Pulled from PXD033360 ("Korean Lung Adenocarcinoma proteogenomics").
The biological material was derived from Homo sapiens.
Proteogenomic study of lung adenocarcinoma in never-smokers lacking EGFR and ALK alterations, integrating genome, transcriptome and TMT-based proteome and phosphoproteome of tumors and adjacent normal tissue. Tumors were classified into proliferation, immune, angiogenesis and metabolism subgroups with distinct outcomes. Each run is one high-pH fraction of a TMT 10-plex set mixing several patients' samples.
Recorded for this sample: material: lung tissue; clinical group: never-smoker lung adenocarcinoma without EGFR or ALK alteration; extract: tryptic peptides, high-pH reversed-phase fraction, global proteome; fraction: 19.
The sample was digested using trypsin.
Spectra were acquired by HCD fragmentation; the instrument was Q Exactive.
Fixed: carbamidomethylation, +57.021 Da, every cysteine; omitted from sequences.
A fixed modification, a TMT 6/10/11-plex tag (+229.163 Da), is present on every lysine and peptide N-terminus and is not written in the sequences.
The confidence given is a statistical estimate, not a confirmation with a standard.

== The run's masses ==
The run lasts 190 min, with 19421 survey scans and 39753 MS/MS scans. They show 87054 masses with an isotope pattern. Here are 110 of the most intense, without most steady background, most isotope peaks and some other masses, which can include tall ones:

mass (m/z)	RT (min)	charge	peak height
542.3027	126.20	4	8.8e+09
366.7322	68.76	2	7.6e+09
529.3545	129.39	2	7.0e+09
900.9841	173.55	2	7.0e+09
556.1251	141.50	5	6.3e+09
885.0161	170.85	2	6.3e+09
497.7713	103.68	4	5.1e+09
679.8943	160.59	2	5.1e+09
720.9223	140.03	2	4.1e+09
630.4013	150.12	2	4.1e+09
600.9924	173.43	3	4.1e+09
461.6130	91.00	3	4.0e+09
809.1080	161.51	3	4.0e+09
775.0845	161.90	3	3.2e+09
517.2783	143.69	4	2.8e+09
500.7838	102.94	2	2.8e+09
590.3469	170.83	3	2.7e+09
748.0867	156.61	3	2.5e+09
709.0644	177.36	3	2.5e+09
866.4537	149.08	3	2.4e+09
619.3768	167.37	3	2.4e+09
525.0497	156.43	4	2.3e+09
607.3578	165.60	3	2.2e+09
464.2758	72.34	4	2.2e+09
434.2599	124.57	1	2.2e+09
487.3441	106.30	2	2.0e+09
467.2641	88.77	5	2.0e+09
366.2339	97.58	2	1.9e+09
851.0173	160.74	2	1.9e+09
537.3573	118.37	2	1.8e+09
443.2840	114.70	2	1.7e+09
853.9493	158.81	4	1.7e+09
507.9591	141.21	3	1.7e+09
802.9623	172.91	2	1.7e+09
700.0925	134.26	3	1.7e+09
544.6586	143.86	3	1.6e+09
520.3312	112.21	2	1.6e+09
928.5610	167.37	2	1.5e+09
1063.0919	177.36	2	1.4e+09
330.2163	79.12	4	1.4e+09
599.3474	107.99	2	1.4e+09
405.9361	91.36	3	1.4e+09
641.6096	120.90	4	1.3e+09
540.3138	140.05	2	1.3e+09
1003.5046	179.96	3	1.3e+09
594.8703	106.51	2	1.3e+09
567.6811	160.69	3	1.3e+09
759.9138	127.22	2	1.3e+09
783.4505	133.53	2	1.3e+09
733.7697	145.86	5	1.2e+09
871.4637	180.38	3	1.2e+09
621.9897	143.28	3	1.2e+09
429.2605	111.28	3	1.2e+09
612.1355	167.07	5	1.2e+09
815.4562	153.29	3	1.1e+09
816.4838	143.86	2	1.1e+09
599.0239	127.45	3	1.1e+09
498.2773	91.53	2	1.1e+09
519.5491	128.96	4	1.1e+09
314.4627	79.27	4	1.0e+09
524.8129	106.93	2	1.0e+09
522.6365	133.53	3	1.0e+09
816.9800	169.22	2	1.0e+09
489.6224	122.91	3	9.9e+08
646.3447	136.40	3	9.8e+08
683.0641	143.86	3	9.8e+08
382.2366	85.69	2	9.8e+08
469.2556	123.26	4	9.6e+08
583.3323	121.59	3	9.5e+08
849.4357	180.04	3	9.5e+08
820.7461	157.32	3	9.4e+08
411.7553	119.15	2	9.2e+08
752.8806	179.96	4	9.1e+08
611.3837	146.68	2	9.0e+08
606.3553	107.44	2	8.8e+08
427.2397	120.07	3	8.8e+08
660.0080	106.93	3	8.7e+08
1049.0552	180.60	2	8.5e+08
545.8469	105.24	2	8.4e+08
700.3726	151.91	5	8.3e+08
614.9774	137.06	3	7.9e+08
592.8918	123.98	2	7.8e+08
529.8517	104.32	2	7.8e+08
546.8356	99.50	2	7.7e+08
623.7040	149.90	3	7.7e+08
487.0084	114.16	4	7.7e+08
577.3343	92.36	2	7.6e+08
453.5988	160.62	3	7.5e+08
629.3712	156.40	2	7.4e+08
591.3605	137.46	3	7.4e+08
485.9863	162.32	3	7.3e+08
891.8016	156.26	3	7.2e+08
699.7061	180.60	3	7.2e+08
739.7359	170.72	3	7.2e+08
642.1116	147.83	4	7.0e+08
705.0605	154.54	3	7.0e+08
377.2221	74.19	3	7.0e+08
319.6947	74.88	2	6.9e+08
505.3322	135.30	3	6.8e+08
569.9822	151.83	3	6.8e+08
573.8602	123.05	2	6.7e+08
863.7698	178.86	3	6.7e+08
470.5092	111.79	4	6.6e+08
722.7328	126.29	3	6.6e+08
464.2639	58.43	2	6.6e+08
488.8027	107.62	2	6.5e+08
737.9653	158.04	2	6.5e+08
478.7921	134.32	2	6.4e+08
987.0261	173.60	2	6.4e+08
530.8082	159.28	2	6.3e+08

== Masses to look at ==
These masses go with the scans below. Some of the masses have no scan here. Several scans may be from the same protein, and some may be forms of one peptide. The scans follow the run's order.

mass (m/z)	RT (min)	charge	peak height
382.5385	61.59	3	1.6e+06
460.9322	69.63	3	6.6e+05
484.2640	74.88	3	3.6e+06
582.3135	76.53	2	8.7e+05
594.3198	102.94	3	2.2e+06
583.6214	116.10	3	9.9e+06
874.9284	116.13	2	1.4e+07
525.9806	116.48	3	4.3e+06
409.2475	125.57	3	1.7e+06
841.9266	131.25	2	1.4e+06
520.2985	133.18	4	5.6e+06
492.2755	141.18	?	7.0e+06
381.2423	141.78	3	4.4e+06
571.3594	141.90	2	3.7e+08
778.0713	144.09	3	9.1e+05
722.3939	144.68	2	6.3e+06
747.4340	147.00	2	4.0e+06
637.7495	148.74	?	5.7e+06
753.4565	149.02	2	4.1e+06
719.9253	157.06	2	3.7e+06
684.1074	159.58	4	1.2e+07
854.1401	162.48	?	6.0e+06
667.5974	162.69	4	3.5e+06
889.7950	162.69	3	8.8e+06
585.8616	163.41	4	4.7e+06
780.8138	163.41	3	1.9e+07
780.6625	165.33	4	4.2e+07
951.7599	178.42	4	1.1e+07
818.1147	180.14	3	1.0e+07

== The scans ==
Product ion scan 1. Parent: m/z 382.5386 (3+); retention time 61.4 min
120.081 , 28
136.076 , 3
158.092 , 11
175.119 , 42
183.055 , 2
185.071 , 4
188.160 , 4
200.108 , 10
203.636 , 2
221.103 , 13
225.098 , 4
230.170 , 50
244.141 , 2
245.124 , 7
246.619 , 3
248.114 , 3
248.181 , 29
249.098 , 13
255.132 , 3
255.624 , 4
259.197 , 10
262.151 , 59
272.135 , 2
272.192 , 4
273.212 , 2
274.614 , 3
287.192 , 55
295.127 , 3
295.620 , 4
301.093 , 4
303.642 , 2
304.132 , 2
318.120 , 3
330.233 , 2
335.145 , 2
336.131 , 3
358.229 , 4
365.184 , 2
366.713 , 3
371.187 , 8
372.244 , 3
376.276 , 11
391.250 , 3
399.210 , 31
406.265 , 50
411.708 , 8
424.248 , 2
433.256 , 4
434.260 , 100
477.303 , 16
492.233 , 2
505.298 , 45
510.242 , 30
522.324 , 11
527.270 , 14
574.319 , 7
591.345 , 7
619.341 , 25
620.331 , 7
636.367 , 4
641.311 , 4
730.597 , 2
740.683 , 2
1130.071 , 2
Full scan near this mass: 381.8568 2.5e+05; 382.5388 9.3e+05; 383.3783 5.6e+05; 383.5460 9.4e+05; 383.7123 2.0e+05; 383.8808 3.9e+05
Annotated peaks: 175.119 y1; 262.151 y2; 399.210 y3; 200.108 y3(2+); 527.270 y4; 641.311 y5; 287.192 b1; 434.260 b2; 505.298 b3; 619.341 b4; 158.092 y1-NH3; 244.141 y2-H2O; 245.124 y2-NH3; 510.242 y4-NH3; 255.132 y4-H2O(2+); 255.624 y4-NH3(2+); 259.197 a1; 406.265 a2; 477.303 a3; 591.345 a4; 225.098 internal HS; 120.081 immonium F; 230.170 whole tag
Interpretation: GFANQHSR (confident)
From: Serine/threonine-protein kinase 25 (STK25, O00506)

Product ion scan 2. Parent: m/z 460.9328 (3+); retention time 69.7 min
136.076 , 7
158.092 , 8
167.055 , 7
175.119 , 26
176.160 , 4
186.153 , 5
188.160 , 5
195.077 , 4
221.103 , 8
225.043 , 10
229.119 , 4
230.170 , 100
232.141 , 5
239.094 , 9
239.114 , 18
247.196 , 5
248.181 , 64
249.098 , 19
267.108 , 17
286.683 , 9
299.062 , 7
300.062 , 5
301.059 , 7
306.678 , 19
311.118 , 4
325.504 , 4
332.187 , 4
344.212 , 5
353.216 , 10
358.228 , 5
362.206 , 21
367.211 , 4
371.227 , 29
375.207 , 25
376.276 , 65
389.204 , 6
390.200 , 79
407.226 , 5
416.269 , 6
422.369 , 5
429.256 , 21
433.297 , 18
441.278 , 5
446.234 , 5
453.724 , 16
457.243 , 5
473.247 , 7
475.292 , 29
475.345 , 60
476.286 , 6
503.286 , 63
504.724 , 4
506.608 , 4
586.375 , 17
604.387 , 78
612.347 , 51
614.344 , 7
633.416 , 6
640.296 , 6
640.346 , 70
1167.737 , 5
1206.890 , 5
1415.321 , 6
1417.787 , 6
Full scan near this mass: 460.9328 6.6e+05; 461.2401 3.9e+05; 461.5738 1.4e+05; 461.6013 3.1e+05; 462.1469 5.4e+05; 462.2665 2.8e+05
Annotated peaks: 376.276 y1; 475.345 y2; 604.387 y3; 371.227 y4(2+); 390.200 b1; 503.286 b2; 640.346 b3; 389.204 b4(2+); 453.724 b5(2+); 586.375 y3-H2O; 362.206 a1; 475.292 a2; 612.347 a3; 229.119 internal EV; 239.114 internal HE-CO; 249.098 internal HE-H2O; 267.108 internal HE; 230.170 whole tag
Interpretation: CLHHEVK (confident)
From: Rab GTPase-binding effector protein 2 (RABEP2, Q9H5N1)

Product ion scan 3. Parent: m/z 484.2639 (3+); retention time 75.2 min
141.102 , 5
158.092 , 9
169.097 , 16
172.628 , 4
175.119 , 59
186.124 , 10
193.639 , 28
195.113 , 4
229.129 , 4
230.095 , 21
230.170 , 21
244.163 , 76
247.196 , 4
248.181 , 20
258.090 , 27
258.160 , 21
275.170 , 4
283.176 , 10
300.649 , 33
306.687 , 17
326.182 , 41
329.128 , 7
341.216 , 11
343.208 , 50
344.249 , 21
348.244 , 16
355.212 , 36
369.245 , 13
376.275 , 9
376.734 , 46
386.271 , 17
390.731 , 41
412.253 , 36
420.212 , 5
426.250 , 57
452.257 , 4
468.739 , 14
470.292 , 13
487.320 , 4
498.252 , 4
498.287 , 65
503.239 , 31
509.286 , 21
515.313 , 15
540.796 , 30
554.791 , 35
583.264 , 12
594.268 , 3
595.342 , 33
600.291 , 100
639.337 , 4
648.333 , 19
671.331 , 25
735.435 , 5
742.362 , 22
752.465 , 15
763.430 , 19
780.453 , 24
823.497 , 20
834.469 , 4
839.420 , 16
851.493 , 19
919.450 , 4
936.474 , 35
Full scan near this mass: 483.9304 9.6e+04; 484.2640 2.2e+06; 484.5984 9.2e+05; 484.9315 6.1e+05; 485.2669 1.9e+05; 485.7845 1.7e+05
Annotated peaks: 175.119 y1; 343.208 y3; 503.239 y4; 600.291 y5; 300.649 y5(2+); 671.331 y6; 742.362 y7; 839.420 y8; 420.212 y8(2+); 936.474 y9; 468.739 y9(2+); 386.271 b1; 193.639 b1(2+); 515.313 b2; 258.160 b2(2+); 306.687 b3(2+); 355.212 b4(2+); 780.453 b5; 390.731 b5(2+); 851.493 b6; 426.250 b6(2+); 554.791 b8(2+); 158.092 y1-NH3; 229.129 y2-NH3; 326.182 y3-NH3; 583.264 y5-NH3; 919.450 y9-NH3; 498.287 b2-NH3; 595.342 b3-NH3; 763.430 b5-NH3; 834.469 b6-NH3; 487.320 a2; 752.465 a5; 823.497 a6; 141.102 internal PA-CO; 169.097 internal PA; 195.113 internal PP; 230.095 internal PC-CO; 258.090 internal PC; 329.128 internal APC; 594.268 internal PPAAPC; 230.170 whole tag
Interpretation: REPPAAPCPAR (confident)
From: Serine protease HTRA3 (HTRA3, P83110)

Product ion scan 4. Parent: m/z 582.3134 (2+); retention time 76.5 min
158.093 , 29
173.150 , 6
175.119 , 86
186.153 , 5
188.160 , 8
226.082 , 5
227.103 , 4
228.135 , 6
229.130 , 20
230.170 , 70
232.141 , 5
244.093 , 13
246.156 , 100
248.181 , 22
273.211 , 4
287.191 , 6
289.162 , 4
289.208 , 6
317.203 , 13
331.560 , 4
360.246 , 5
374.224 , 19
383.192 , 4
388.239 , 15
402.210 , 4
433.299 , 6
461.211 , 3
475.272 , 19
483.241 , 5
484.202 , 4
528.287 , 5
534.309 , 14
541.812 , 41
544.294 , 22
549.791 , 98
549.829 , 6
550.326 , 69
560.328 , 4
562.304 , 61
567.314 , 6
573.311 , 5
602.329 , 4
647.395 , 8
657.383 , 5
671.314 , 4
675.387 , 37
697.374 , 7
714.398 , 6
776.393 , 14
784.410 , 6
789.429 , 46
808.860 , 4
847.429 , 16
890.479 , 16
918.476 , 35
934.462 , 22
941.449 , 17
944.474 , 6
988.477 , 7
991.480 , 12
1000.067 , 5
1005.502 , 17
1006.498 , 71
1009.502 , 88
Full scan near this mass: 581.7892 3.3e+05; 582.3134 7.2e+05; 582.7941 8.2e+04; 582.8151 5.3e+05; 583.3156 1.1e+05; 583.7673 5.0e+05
Annotated peaks: 175.119 y1; 246.156 y2; 602.329 y5; 776.393 y7; 847.429 y8; 317.203 b1; 388.239 b2; 475.272 b3; 562.304 b4; 675.387 b5; 789.429 b6; 918.476 b7; 158.093 y1-NH3; 229.130 y2-NH3; 544.294 b4-H2O; 657.383 b5-H2O; 289.208 a1; 360.246 a2; 534.309 a4; 647.395 a5; 890.479 a7; 573.311 parent-H2O(2+); 226.082 internal NE-H2O; 228.135 internal IN; 244.093 internal NE; 230.170 whole tag
Interpretation: SASSINEAR (confident)
From: Programmed cell death protein 4 (PDCD4, Q53EL6)

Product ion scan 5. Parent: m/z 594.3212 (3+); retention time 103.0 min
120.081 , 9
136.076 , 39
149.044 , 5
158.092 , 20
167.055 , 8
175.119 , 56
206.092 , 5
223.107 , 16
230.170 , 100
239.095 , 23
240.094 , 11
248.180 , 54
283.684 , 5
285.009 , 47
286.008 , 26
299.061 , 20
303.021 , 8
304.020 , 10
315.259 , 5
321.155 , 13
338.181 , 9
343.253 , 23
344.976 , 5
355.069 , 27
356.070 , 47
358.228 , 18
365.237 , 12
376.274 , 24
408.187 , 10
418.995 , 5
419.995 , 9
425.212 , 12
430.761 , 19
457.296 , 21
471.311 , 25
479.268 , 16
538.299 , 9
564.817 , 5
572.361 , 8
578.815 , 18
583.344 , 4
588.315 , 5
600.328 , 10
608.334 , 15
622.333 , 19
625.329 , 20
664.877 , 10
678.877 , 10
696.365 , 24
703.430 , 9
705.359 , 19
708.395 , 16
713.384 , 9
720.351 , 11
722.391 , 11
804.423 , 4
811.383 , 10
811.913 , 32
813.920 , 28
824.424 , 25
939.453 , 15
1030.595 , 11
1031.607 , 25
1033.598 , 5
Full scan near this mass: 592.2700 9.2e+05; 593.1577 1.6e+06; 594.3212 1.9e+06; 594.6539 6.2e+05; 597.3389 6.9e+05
Annotated peaks: 175.119 y1; 338.181 y2; 425.212 y3; 538.299 y4; 625.329 y5; 696.365 y6; 824.424 y8; 939.453 y9; 343.253 b1; 471.311 b2; 572.361 b3; 479.268 b6(2+); 578.815 b9(2+); 622.333 b10(2+); 678.877 b11(2+); 722.391 b12(2+); 158.092 y1-NH3; 321.155 y2-NH3; 408.187 y3-NH3; 713.384 b12-H2O(2+); 315.259 a1; 588.315 parent-H2O(3+); 136.076 immonium Y; 230.170 whole tag
Interpretation: LQTNRDGAASLSYR (confident)
From: Nuclear pore membrane glycoprotein 210 (NUP210, Q8TEM1)

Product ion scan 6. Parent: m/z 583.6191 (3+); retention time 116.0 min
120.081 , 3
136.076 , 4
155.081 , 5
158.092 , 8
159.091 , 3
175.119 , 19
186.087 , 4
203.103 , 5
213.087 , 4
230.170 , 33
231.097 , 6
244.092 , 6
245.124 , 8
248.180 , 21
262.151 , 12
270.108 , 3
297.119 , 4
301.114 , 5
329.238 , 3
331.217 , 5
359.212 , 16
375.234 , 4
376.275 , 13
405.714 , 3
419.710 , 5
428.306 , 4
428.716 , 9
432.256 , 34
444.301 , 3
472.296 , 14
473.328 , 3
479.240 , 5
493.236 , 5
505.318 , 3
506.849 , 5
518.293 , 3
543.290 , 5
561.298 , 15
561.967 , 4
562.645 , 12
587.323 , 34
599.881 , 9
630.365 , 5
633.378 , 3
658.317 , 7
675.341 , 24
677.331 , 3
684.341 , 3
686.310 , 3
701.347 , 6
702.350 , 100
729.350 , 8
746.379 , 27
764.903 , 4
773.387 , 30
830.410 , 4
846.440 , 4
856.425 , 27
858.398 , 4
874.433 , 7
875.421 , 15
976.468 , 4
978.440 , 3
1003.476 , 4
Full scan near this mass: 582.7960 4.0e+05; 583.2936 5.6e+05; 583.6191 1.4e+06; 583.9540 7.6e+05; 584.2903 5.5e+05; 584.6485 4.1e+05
Annotated peaks: 175.119 y1; 262.151 y2; 375.234 y3; 432.256 y4; 561.298 y5; 675.341 y6; 746.379 y7; 875.421 y8; 976.468 y9; 359.212 b1; 472.296 b2; 587.323 b3; 702.350 b4; 773.387 b5; 874.433 b6; 1003.476 b7; 158.092 y1-NH3; 245.124 y2-NH3; 543.290 y5-H2O; 658.317 y6-NH3; 729.350 y7-NH3; 858.398 y8-NH3; 684.341 b4-H2O; 856.425 b6-H2O; 331.217 a1; 444.301 a2; 846.440 a6; 186.087 internal AN; 203.103 internal TE-CO; 213.087 internal TE-H2O; 231.097 internal TE; 244.092 internal NE; 301.114 internal NEG; 230.170 whole tag
Interpretation: ELDDATEANEGLSR (confident)
From: Myosin-10 (MYH10, P35580)

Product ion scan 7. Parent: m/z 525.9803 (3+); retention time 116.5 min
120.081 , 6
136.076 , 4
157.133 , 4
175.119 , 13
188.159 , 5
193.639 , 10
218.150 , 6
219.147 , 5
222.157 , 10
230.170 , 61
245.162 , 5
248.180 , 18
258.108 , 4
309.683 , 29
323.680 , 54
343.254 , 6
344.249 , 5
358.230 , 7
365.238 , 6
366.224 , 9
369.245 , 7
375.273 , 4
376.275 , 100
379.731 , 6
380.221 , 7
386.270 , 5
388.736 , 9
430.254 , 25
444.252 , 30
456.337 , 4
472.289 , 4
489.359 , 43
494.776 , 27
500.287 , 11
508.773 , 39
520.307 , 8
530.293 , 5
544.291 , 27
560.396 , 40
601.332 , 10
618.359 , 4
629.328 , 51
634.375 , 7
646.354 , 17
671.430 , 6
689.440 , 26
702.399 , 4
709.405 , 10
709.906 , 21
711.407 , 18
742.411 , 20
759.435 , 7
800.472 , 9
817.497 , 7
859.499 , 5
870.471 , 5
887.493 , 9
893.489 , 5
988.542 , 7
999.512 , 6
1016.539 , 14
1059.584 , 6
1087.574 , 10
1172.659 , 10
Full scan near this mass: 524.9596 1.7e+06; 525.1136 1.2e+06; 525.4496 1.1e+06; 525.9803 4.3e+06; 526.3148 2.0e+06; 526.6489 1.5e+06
Annotated peaks: 376.275 y1; 489.359 y2; 560.396 y3; 689.440 y4; 817.497 y5; 386.270 b1; 193.639 b1(2+); 646.354 b3; 323.680 b3(2+); 759.435 b4; 380.221 b4(2+); 887.493 b5; 444.252 b5(2+); 1016.539 b6; 508.773 b6(2+); 1087.574 b7; 544.291 b7(2+); 671.430 y4-H2O; 800.472 y5-NH3; 1172.659 y8-H2O; 500.287 b2-NH3; 629.328 b3-NH3; 742.411 b4-NH3; 870.471 b5-NH3; 999.512 b6-NH3; 618.359 a3; 859.499 a5; 988.542 a6; 1059.584 a7; 520.307 parent-NH3(3+); 258.108 internal QE; 230.170 whole tag
Interpretation: RMEIQEAIK (confident)
From: SWI/SNF-related matrix-associated actin-dependent regulator of chromatin subfamily D member 2 (SMARCD2, Q92925)

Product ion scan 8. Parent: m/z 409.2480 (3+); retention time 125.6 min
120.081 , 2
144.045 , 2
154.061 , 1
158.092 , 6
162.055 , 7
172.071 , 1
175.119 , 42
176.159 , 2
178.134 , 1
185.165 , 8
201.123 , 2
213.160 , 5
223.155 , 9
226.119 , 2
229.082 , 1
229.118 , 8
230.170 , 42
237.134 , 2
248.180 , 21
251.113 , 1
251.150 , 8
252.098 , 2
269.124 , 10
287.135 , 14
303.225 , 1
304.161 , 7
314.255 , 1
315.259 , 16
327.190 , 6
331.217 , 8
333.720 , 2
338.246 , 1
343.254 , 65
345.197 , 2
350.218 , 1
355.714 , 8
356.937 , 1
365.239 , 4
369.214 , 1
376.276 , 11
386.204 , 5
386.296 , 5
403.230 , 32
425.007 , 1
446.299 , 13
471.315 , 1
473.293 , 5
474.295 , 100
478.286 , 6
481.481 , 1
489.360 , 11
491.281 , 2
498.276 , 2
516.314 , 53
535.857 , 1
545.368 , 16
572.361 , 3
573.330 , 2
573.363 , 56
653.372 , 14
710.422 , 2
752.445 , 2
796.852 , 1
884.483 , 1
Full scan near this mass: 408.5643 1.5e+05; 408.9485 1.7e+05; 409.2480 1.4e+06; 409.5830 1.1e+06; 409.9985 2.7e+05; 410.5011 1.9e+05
Annotated peaks: 175.119 y1; 304.161 y2; 403.230 y3; 516.314 y4; 653.372 y5; 327.190 y5(2+); 752.445 y6; 343.254 b1; 474.295 b2; 573.363 b3; 710.422 b4; 355.714 b4(2+); 158.092 y1-NH3; 287.135 y2-NH3; 386.204 y3-NH3; 315.259 a1; 446.299 a2; 545.368 a3; 185.165 internal LV-CO; 201.123 internal VE-CO; 213.160 internal LV; 223.155 internal HL-CO; 229.118 internal VE; 237.134 internal VH; 251.150 internal HL; 350.218 internal VHL; 230.170 whole tag
Interpretation: LMVHLVER (confident)
From: Serine/threonine-protein kinase 25 (STK25, O00506)

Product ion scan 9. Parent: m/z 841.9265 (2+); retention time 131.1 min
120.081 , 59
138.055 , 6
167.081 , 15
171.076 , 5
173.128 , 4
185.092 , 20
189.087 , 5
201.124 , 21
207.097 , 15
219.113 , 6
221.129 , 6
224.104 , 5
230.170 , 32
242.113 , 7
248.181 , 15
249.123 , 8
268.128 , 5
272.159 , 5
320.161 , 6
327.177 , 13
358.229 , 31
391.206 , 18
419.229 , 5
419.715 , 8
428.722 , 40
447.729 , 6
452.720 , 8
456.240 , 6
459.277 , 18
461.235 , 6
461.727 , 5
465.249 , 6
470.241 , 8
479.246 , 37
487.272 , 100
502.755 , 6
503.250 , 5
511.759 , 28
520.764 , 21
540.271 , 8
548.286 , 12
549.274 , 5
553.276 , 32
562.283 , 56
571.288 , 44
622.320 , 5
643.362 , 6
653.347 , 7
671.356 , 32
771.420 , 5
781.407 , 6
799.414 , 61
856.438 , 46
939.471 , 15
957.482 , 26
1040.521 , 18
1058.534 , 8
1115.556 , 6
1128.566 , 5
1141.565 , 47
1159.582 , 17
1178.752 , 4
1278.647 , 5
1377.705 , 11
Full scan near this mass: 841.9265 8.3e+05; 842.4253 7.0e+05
Annotated peaks: 207.097 y2; 358.229 b1; 487.272 b2; 671.356 b4; 799.414 b5; 856.438 b6; 957.482 b7; 1058.534 b8; 1159.582 b9; 189.087 y2-H2O; 470.241 b2-NH3; 653.347 b4-H2O; 781.407 b5-H2O; 939.471 b7-H2O; 1040.521 b8-H2O; 1141.565 b9-H2O; 459.277 a2; 643.362 a4; 771.420 a5; 167.081 internal PS-H2O; 173.128 internal VT-CO; 185.092 internal PS; 201.124 internal VT; 219.113 internal FA; 221.129 internal TF-CO; 249.123 internal TF; 272.159 internal AVT; 320.161 internal TFA; 419.229 internal TFAV; 120.081 immonium F; 230.170 whole tag
Interpretation: QEPSQGTTTFAVTS (confident)
From: Immunoglobulin heavy constant alpha 1 (IGHA1, P01876)

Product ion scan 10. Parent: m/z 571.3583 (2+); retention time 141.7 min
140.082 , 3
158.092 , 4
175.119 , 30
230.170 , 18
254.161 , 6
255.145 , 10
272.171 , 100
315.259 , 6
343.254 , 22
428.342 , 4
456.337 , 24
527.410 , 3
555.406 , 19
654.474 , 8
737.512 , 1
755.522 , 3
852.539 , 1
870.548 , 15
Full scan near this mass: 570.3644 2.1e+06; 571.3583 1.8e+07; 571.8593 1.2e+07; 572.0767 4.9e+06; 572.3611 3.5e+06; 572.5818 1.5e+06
Annotated peaks: 175.119 y1; 272.171 y2; 343.254 b1; 456.337 b2; 555.406 b3; 654.474 b4; 755.522 b5; 870.548 b6; 158.092 y1-NH3; 254.161 y2-H2O; 255.145 y2-NH3; 737.512 b5-H2O; 852.539 b6-H2O; 315.259 a1; 428.342 a2; 527.410 a3; 230.170 whole tag
Interpretation: LLVVTDPR (confident)
From: Small ribosomal subunit protein uS2 (RPSA, P08865) (or a close relative)

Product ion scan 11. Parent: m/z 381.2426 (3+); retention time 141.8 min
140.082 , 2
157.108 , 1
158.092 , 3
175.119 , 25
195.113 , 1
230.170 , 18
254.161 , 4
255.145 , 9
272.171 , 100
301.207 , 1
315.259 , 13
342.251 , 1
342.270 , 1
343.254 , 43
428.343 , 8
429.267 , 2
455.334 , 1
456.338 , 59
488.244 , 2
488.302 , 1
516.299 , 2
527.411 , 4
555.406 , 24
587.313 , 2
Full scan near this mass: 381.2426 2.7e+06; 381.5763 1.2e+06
The same neutral mass as scan 10, in a different charge state and at about the same time. Recurring here: that scan's b1, b2, b3, y1 and y2.
Annotated peaks: 175.119 y1; 272.171 y2; 488.244 y4; 587.313 y5; 343.254 b1; 456.338 b2; 555.406 b3; 157.108 y1-H2O; 158.092 y1-NH3; 254.161 y2-H2O; 255.145 y2-NH3; 315.259 a1; 428.343 a2; 527.411 a3; 230.170 whole tag
Interpretation: LLVVTDPR (confident)
From: Small ribosomal subunit protein uS2 (RPSA, P08865) (or a close relative)

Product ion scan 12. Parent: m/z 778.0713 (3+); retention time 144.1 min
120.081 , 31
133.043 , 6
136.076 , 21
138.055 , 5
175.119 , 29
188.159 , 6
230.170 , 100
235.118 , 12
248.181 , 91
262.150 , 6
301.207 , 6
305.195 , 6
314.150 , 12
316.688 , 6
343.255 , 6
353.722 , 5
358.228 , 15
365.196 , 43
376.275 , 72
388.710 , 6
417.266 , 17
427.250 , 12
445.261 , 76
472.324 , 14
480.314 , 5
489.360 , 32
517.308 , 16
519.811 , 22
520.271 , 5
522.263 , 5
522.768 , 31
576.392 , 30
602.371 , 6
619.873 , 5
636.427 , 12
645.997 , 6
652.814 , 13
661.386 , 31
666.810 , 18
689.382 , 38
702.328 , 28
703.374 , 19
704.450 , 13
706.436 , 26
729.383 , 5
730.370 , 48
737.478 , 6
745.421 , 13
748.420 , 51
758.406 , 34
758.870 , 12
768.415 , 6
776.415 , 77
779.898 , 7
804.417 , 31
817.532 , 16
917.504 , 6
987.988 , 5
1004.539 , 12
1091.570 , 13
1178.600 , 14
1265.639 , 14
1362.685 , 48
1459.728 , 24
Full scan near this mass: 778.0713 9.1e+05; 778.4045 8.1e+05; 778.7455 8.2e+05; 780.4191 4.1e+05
Annotated peaks: 175.119 y1; 262.150 y2; 517.308 y5; 703.374 y7; 804.417 y8; 917.504 y9; 1004.539 y10; 1091.570 y11; 1178.600 y12; 1265.639 y13; 1362.685 y14; 1459.728 y15; 730.370 y15(2+); 987.988 y20(2+); 301.207 b1; 358.228 b2; 445.261 b3; 689.382 b5; 776.415 b6; 427.250 b3-H2O; 758.406 b6-H2O; 417.266 a3; 661.386 a5; 748.420 a6; 120.081 immonium F; 230.170 whole tag
Interpretation: AGSPFSPPPSSSSLTGEAAISR (confident)
From: PDZ and LIM domain protein 2 (PDLIM2, Q96JY6)

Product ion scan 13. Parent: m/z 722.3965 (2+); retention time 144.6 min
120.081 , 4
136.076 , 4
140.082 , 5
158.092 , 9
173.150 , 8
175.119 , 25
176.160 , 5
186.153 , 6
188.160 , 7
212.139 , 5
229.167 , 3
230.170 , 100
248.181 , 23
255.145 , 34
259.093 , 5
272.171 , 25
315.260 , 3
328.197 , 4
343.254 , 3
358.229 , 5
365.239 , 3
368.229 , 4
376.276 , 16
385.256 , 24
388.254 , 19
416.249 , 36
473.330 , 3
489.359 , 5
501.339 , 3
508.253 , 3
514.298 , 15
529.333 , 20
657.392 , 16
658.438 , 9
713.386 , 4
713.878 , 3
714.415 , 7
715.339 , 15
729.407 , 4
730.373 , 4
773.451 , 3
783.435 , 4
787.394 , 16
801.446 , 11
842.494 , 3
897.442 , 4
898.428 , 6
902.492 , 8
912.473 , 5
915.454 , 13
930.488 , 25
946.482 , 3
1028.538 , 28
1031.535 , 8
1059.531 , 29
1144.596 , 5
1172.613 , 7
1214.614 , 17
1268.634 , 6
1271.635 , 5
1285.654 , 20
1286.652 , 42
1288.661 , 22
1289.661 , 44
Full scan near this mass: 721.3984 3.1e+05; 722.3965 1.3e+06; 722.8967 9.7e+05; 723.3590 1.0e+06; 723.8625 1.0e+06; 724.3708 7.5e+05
Annotated peaks: 175.119 y1; 272.171 y2; 385.256 y3; 514.298 y4; 730.373 y6; 787.394 y7; 915.454 y8; 1028.538 y9; 416.249 b1; 529.333 b2; 657.392 b3; 714.415 b4; 801.446 b5; 930.488 b6; 1059.531 b7; 1172.613 b8; 158.092 y1-NH3; 255.145 y2-NH3; 368.229 y3-NH3; 897.442 y8-H2O; 898.428 y8-NH3; 783.435 b5-H2O; 912.473 b6-H2O; 388.254 a1; 501.339 a2; 773.451 a5; 902.492 a6; 1031.535 a7; 713.386 parent-H2O(2+); 713.878 parent-NH3(2+); 259.093 internal Q[Deamidated]E; 230.170 whole tag
Interpretation: WLQGSQ[Deamidated]ELPR (confident)
From: Immunoglobulin heavy constant alpha 1 (IGHA1, P01876) (or a close relative)

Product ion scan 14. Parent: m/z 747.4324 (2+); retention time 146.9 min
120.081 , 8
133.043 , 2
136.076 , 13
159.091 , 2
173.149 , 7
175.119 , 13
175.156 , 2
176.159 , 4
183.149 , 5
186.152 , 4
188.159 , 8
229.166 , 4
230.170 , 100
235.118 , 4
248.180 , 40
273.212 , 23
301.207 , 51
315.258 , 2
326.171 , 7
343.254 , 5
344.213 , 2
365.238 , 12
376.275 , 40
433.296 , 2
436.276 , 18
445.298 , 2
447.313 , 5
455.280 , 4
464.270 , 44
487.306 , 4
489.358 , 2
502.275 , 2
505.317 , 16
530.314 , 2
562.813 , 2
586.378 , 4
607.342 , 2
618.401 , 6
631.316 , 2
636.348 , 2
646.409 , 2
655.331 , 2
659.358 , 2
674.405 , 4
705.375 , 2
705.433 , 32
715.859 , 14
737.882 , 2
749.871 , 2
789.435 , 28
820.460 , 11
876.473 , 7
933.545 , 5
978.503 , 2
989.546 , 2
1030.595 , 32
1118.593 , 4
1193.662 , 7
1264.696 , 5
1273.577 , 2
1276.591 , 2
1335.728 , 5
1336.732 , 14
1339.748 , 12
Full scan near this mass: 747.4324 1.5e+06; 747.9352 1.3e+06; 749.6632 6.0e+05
Annotated peaks: 376.275 y1; 505.317 y2; 618.401 y3; 705.433 y4; 820.460 y5; 933.545 y6; 1030.595 y7; 1193.662 y8; 301.207 b1; 464.270 b2; 674.405 b4; 789.435 b5; 876.473 b6; 989.546 b7; 1118.593 b8; 487.306 y2-H2O; 344.213 y4-H2O(2+); 273.212 a1; 436.276 a2; 646.409 a4; 326.171 internal PLD; 655.331 internal PLDSLE; 136.076 immonium Y; 230.170 whole tag
Interpretation: AYPLDSLEK (confident)
From: Rab GTPase-binding effector protein 2 (RABEP2, Q9H5N1)

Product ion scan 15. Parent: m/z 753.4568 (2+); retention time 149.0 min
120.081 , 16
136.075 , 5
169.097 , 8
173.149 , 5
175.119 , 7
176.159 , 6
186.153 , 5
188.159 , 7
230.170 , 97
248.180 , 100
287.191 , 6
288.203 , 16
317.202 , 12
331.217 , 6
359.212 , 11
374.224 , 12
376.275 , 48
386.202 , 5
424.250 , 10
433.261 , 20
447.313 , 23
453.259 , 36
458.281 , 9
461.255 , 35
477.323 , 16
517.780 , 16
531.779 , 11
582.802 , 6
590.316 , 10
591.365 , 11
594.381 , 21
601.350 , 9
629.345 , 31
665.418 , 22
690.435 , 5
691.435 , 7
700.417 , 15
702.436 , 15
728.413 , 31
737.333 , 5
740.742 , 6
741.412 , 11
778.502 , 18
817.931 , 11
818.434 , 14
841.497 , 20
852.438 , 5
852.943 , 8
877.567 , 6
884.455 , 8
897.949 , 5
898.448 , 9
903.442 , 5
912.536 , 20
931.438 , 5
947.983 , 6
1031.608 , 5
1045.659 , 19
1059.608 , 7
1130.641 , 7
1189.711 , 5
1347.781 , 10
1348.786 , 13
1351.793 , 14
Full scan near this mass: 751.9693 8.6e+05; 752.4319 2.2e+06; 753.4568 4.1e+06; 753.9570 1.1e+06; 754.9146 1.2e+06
Annotated peaks: 376.275 y1; 447.313 y2; 594.381 y3; 665.418 y4; 778.502 y5; 877.567 y6; 1045.659 y8; 1189.711 y10; 317.202 b1; 374.224 b2; 461.255 b3; 629.345 b5; 728.413 b6; 841.497 b7; 912.536 b8; 1059.608 b9; 1130.641 b10; 433.261 a3; 601.350 a5; 700.417 a6; 1031.608 a9; 120.081 immonium F; 230.170 whole tag
Interpretation: SGSPAVLAFAK (confident)
From: Nuclear pore membrane glycoprotein 210 (NUP210, Q8TEM1)

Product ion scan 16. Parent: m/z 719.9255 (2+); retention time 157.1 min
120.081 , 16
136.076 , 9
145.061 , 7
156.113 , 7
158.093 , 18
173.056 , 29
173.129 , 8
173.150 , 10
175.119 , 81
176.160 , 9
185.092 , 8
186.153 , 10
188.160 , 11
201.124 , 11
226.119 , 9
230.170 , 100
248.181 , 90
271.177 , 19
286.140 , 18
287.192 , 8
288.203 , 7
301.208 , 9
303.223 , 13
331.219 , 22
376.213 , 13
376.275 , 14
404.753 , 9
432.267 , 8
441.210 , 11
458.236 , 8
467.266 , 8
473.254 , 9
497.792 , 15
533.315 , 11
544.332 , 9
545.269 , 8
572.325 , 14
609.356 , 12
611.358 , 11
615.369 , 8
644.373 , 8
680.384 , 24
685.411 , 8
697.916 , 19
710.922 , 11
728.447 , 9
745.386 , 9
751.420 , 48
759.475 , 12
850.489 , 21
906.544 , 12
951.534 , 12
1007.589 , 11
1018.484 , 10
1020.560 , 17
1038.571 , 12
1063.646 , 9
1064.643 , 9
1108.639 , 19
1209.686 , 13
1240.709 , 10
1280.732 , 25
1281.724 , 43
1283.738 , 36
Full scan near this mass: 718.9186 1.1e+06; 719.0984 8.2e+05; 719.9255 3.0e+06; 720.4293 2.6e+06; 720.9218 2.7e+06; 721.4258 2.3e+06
Annotated peaks: 175.119 y1; 288.203 y2; 759.475 y7; 906.544 y8; 1007.589 y9; 1108.639 y10; 331.219 b1; 432.267 b2; 533.315 b3; 680.384 b4; 751.420 b5; 850.489 b6; 951.534 b7; 1038.571 b8; 158.093 y1-NH3; 271.177 y2-NH3; 1020.560 b8-H2O; 303.223 a1; 710.922 parent-H2O(2+); 120.081 immonium F; 230.170 whole tag
Interpretation: TTTFAVTSILR (confident)
From: Immunoglobulin heavy constant alpha 1 (IGHA1, P01876)

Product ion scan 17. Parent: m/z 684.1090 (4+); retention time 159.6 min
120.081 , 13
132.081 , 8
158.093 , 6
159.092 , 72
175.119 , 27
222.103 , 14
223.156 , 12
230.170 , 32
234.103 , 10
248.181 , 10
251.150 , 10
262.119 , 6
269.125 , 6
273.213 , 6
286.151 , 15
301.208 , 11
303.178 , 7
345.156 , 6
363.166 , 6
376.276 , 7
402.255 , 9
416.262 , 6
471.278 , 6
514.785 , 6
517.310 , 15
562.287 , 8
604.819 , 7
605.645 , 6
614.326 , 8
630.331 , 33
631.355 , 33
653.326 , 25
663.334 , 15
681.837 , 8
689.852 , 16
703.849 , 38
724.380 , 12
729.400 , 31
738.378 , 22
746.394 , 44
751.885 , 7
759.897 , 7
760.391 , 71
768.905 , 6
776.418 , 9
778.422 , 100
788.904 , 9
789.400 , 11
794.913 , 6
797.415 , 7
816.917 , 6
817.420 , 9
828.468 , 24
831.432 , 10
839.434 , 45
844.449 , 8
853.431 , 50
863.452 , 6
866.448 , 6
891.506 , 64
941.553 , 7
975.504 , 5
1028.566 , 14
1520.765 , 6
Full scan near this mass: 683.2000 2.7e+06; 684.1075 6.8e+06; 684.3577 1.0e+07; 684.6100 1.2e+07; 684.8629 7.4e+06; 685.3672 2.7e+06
Annotated peaks: 175.119 y1; 303.178 y2; 416.262 y3; 517.310 y4; 631.355 y5; 778.422 y6; 891.506 y7; 1028.566 y8; 514.785 y8(2+); 301.208 b1; 402.255 b2; 562.287 b3; 663.334 b4; 776.418 b5; 863.452 b6; 653.326 b10(2+); 703.849 b11(2+); 760.391 b12(2+); 853.431 b13(2+); 158.093 y1-NH3; 286.151 y2-NH3; 614.326 y5-NH3; 751.885 b12-NH3(2+); 273.213 a1; 223.156 internal HL-CO; 251.150 internal HL; 262.119 internal FN; 345.156 internal FNT-H2O; 363.166 internal FNT; 120.081 immonium F; 159.092 immonium W; 230.170 whole tag
Interpretation: ATCTLSGNRDTLWHLFNTLQR (confident)
From: Mitochondrial antiviral-signaling protein (MAVS, Q7Z434)

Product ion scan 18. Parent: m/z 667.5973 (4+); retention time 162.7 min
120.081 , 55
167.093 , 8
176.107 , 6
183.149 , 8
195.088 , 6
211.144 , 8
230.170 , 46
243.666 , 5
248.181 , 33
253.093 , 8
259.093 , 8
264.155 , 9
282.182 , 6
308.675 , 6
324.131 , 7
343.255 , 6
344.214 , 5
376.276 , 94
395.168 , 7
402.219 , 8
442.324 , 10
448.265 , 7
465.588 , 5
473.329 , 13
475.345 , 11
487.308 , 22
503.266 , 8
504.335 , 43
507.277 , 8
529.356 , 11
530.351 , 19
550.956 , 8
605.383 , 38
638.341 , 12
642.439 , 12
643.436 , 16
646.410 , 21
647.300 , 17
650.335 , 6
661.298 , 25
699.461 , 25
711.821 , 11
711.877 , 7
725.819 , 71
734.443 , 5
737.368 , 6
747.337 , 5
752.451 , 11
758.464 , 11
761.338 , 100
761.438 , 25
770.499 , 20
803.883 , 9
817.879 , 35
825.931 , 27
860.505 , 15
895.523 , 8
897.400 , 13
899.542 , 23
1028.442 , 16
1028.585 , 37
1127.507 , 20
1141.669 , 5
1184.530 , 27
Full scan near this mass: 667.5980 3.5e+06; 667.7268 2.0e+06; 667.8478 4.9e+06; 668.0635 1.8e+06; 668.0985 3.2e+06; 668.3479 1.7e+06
Annotated peaks: 376.276 y1; 504.335 y2; 605.383 y3; 752.451 y4; 402.219 b2; 503.266 b3; 650.335 b4; 737.368 b5; 897.400 b6; 1028.442 b7; 1127.507 b8; 1184.530 b9; 661.298 b10(2+); 725.819 b11(2+); 761.338 b12(2+); 817.879 b13(2+); 487.308 y2-NH3; 734.443 y4-H2O; 167.093 internal GH-CO; 183.149 internal LP-CO; 195.088 internal GH; 211.144 internal LP; 282.182 internal ALP; 324.131 internal GHE; 395.168 internal GHEA; 120.081 immonium F; 230.170 whole tag
Interpretation: GDTFSCMVGHEALPLAFTQK (confident)
From: Immunoglobulin heavy constant alpha 1 (IGHA1, P01876)

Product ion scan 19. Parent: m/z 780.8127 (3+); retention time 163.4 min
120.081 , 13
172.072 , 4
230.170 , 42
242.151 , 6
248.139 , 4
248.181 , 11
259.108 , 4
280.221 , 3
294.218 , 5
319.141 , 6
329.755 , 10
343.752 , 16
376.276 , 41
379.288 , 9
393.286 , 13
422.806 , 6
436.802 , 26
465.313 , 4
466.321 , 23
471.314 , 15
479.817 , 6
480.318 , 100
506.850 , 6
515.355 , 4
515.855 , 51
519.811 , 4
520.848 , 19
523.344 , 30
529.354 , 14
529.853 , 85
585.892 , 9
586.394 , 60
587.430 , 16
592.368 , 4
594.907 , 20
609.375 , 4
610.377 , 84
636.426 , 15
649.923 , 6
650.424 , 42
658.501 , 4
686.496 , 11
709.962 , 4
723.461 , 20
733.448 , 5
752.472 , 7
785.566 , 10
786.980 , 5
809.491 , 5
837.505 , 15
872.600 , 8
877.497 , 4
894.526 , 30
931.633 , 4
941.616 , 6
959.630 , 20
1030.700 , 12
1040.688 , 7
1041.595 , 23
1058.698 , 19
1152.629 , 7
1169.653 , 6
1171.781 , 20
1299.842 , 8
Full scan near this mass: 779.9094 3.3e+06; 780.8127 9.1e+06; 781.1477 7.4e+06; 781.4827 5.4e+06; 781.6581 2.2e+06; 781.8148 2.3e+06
Annotated peaks: 376.276 y1; 523.344 y2; 610.377 y3; 723.461 y4; 837.505 y5; 894.526 y6; 1041.595 y7; 1169.653 y8; 587.430 b1; 294.218 b1(2+); 686.496 b2; 343.752 b2(2+); 785.566 b3; 393.286 b3(2+); 872.600 b4; 436.802 b4(2+); 959.630 b5; 480.318 b5(2+); 1058.698 b6; 529.853 b6(2+); 1171.781 b7; 586.394 b7(2+); 1299.842 b8; 650.424 b8(2+); 752.472 b10(2+); 809.491 b11(2+); 592.368 y3-H2O; 1152.629 y8-NH3; 941.616 b5-H2O; 471.314 b5-H2O(2+); 1040.688 b6-H2O; 520.848 b6-H2O(2+); 658.501 a2; 931.633 a5; 1030.700 a6; 172.072 internal GN; 242.151 internal LQ; 319.141 internal FGN; 120.081 immonium F; 230.170 whole tag
Interpretation: KVVSSVLQFGNISFK (confident)
From: Myosin-10 (MYH10, P35580)

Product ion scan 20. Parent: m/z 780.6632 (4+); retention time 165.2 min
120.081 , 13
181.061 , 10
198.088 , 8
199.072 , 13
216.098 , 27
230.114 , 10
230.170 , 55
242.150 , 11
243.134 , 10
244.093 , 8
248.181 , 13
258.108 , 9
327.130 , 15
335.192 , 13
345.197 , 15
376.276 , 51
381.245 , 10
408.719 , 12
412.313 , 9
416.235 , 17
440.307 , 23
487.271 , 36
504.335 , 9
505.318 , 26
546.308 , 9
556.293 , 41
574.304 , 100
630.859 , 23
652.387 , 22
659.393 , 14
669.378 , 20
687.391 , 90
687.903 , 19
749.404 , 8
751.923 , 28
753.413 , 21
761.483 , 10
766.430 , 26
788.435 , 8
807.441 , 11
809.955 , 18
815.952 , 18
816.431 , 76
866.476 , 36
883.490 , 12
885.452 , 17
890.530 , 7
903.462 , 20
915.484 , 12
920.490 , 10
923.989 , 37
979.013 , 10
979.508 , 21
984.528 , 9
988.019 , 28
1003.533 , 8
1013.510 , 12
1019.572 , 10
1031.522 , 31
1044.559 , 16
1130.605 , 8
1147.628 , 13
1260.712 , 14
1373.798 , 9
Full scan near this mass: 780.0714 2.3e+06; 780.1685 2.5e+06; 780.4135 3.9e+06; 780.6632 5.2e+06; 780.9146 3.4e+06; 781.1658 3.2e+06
Annotated peaks: 376.276 y1; 504.335 y2; 761.483 y4; 381.245 y4(2+); 890.530 y5; 1019.572 y6; 1147.628 y7; 1260.712 y8; 630.859 y8(2+); 1373.798 y9; 751.923 y10(2+); 815.952 y11(2+); 866.476 y12(2+); 923.989 y13(2+); 988.019 y14(2+); 1044.559 y15(2+); 345.197 b1; 416.235 b2; 487.271 b3; 574.304 b4; 687.391 b5; 816.431 b6; 903.462 b7; 1031.522 b8; 1130.605 y7-NH3; 807.441 y11-NH3(2+); 915.484 y13-NH3(2+); 979.013 y14-H2O(2+); 979.508 y14-NH3(2+); 556.293 b4-H2O; 669.378 b5-H2O; 885.452 b7-H2O; 1013.510 b8-H2O; 546.308 a4; 659.393 a5; 788.435 a6; 1003.533 a8; 198.088 internal SQ-H2O; 216.098 internal SQ; 230.114 internal TQ; 242.150 internal QL; 243.134 internal LE; 244.093 internal QD; 258.108 internal QE; 230.170 whole tag
Interpretation: DAASLESQLQDTQELLQEETRQK with an M+1 precursor (confident)
From: Myosin-10 (MYH10, P35580)

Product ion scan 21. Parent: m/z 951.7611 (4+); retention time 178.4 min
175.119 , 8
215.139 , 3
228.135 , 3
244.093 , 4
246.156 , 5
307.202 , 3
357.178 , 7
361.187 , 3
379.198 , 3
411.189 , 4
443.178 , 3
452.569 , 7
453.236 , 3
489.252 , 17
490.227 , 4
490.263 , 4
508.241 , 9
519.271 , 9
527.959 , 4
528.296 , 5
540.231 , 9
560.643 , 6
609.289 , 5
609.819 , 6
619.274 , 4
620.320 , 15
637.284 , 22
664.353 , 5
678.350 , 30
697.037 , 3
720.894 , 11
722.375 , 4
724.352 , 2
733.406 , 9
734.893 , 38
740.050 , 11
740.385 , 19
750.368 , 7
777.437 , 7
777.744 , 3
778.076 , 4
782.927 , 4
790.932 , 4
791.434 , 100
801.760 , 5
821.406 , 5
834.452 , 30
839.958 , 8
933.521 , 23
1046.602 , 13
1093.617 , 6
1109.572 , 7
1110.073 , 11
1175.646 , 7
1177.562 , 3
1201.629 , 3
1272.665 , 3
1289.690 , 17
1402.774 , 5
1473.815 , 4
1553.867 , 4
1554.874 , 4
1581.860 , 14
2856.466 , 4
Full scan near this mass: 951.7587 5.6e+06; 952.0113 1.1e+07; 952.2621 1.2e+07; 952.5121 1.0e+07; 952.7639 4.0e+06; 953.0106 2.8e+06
Annotated peaks: 175.119 y1; 246.156 y2; 519.271 y4; 620.320 y5; 733.406 y6; 834.452 y7; 933.521 y8; 1046.602 y9; 1175.646 y10; 1289.690 y11; 1402.774 y12; 1473.815 y13; 489.252 b3; 609.819 b9(2+); 678.350 b10(2+); 452.569 b10(3+); 734.893 b11(2+); 490.263 b11(3+); 1581.860 b12; 791.434 b12(2+); 527.959 b12(3+); 839.958 b13(2+); 697.037 b17(3+); 1109.572 b18(2+); 740.050 b18(3+); 777.744 b19(3+); 1201.629 b20(2+); 1272.665 y11-NH3; 782.927 b12-NH3(2+); 1553.867 a12; 215.139 internal TL; 228.135 internal LN; 244.093 internal NE; 357.178 internal LNE; 379.198 internal PPPS; 411.189 internal PPSE; 443.178 internal PSEE; 508.241 internal PPPSE; 540.231 internal PPSEE; 637.284 internal PPPSEE; 528.296 b12(3+) isotope; 740.385 b18(3+) isotope; 778.076 b19(3+) isotope; 1110.073 b18(2+) isotope; 1554.874 a12 isotope
Interpretation: SGN[Deamidated]TFRPEVHLLPPPSEELALNELVTLTCLAR (probable)
From: Immunoglobulin heavy constant alpha 1 (IGHA1, P01876) (or a close relative)

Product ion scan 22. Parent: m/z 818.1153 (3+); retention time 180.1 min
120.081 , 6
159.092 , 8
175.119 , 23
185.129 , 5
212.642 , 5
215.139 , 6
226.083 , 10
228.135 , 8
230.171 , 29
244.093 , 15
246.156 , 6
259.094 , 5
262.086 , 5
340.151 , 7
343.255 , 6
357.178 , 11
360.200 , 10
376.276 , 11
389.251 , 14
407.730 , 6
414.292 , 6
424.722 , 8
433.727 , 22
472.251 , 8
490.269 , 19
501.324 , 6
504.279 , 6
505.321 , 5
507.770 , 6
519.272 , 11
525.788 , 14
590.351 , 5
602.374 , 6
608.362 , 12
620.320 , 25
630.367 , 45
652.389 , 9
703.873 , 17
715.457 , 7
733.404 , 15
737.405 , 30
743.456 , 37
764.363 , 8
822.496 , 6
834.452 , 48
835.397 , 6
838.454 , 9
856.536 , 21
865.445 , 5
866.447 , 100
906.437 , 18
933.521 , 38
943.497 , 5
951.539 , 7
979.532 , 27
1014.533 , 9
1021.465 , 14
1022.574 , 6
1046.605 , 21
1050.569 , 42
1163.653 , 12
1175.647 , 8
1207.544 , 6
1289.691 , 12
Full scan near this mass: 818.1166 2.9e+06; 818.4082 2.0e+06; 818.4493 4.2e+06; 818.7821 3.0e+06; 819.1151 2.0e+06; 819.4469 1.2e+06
Relative to scan 21, the neutral mass is about 1351.69 Da lighter. Recurring here: that scan's y4, y5, y6, y7, y8, y9, y10 and y11.
Annotated peaks: 175.119 y1; 246.156 y2; 519.272 y4; 620.320 y5; 733.404 y6; 834.452 y7; 933.521 y8; 1046.605 y9; 1175.647 y10; 1289.691 y11; 608.362 b4; 737.405 b5; 866.447 b6; 979.532 b7; 1050.569 b8; 1163.653 b9; 590.351 b4-H2O; 838.454 a6; 951.539 a7; 1022.574 a8; 185.129 internal LA; 215.139 internal TL; 226.083 internal NE-H2O; 228.135 internal LN; 244.093 internal NE; 259.094 internal EE; 262.086 internal TC; 357.178 internal LNE; 230.171 whole tag
Interpretation: PPPSEELALNELVTLTCLAR (confident)
From: Immunoglobulin heavy constant alpha 1 (IGHA1, P01876) (or a close relative)

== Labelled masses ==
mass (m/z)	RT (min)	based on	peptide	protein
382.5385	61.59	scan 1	GFANQHSR	STK25
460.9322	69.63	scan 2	CLHHEVK	RABEP2
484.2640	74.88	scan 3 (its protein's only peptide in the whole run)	REPPAAPCPAR	HTRA3 (rests on one peptide)
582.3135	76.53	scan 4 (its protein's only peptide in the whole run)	SASSINEAR	PDCD4 (rests on one peptide)
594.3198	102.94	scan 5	LQTNRDGAASLSYR	NUP210
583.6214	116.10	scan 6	ELDDATEANEGLSR	MYH10
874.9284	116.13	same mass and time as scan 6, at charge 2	ELDDATEANEGLSR	MYH10
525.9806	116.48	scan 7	RMEIQEAIK	SMARCD2
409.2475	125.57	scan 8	LMVHLVER	STK25
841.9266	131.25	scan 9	QEPSQGTTTFAVTS	IGHA1
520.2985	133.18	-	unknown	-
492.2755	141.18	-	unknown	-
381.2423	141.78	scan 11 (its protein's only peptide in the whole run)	LLVVTDPR	RPSA (or a close relative) (rests on one peptide)
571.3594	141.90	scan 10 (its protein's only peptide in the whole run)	LLVVTDPR	RPSA (or a close relative) (rests on one peptide)
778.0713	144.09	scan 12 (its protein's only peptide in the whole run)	AGSPFSPPPSSSSLTGEAAISR	PDLIM2 (rests on one peptide)
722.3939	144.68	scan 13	WLQGSQ[Deamidated]ELPR	IGHA1 (or a close relative)
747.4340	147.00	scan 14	AYPLDSLEK	RABEP2
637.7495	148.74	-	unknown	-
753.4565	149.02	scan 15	SGSPAVLAFAK	NUP210
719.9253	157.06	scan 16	TTTFAVTSILR	IGHA1
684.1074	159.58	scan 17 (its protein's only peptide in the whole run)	ATCTLSGNRDTLWHLFNTLQR	MAVS (rests on one peptide)
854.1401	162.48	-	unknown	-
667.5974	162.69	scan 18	GDTFSCMVGHEALPLAFTQK	IGHA1
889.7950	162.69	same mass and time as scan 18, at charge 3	GDTFSCMVGHEALPLAFTQK	IGHA1
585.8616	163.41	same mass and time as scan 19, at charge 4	KVVSSVLQFGNISFK	MYH10
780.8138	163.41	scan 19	KVVSSVLQFGNISFK	MYH10
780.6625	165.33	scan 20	DAASLESQLQDTQELLQEETRQK with an M+1 precursor	MYH10
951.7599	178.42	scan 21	SGN[Deamidated]TFRPEVHLLPPPSEELALNELVTLTCLAR	IGHA1 (or a close relative)
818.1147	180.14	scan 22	PPPSEELALNELVTLTCLAR	IGHA1 (or a close relative)

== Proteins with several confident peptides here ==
- Scans 1 and 8: 2 peptides of Serine/threonine-protein kinase 25 (STK25, O00506). These scans cover residues 6-13 and 404-411 of its 426 residues.
- Scans 2 and 14: 2 peptides of Rab GTPase-binding effector protein 2 (RABEP2, Q9H5N1). These scans cover residues 132-140 and 372-378 of its 569 residues.
- Scans 5 and 15: 2 peptides of Nuclear pore membrane glycoprotein 210 (NUP210, Q8TEM1). These scans cover residues 1308-1321 and 1725-1735 of its 1887 residues.
- Scans 6, 19 and 20: 3 peptides of Myosin-10 (MYH10, P35580). These scans cover residues 348-362, 1309-1331 and 1906-1919 of its 1976 residues.
- Scans 9, 13, 16, 18, 21 and 22: 6 peptides of Immunoglobulin heavy constant alpha 1 (IGHA1, P01876). These scans cover residues 222-253, 264-273, 283-299 and 308-327 of its 398 residues. 3 of the peptides could also come from a close relative.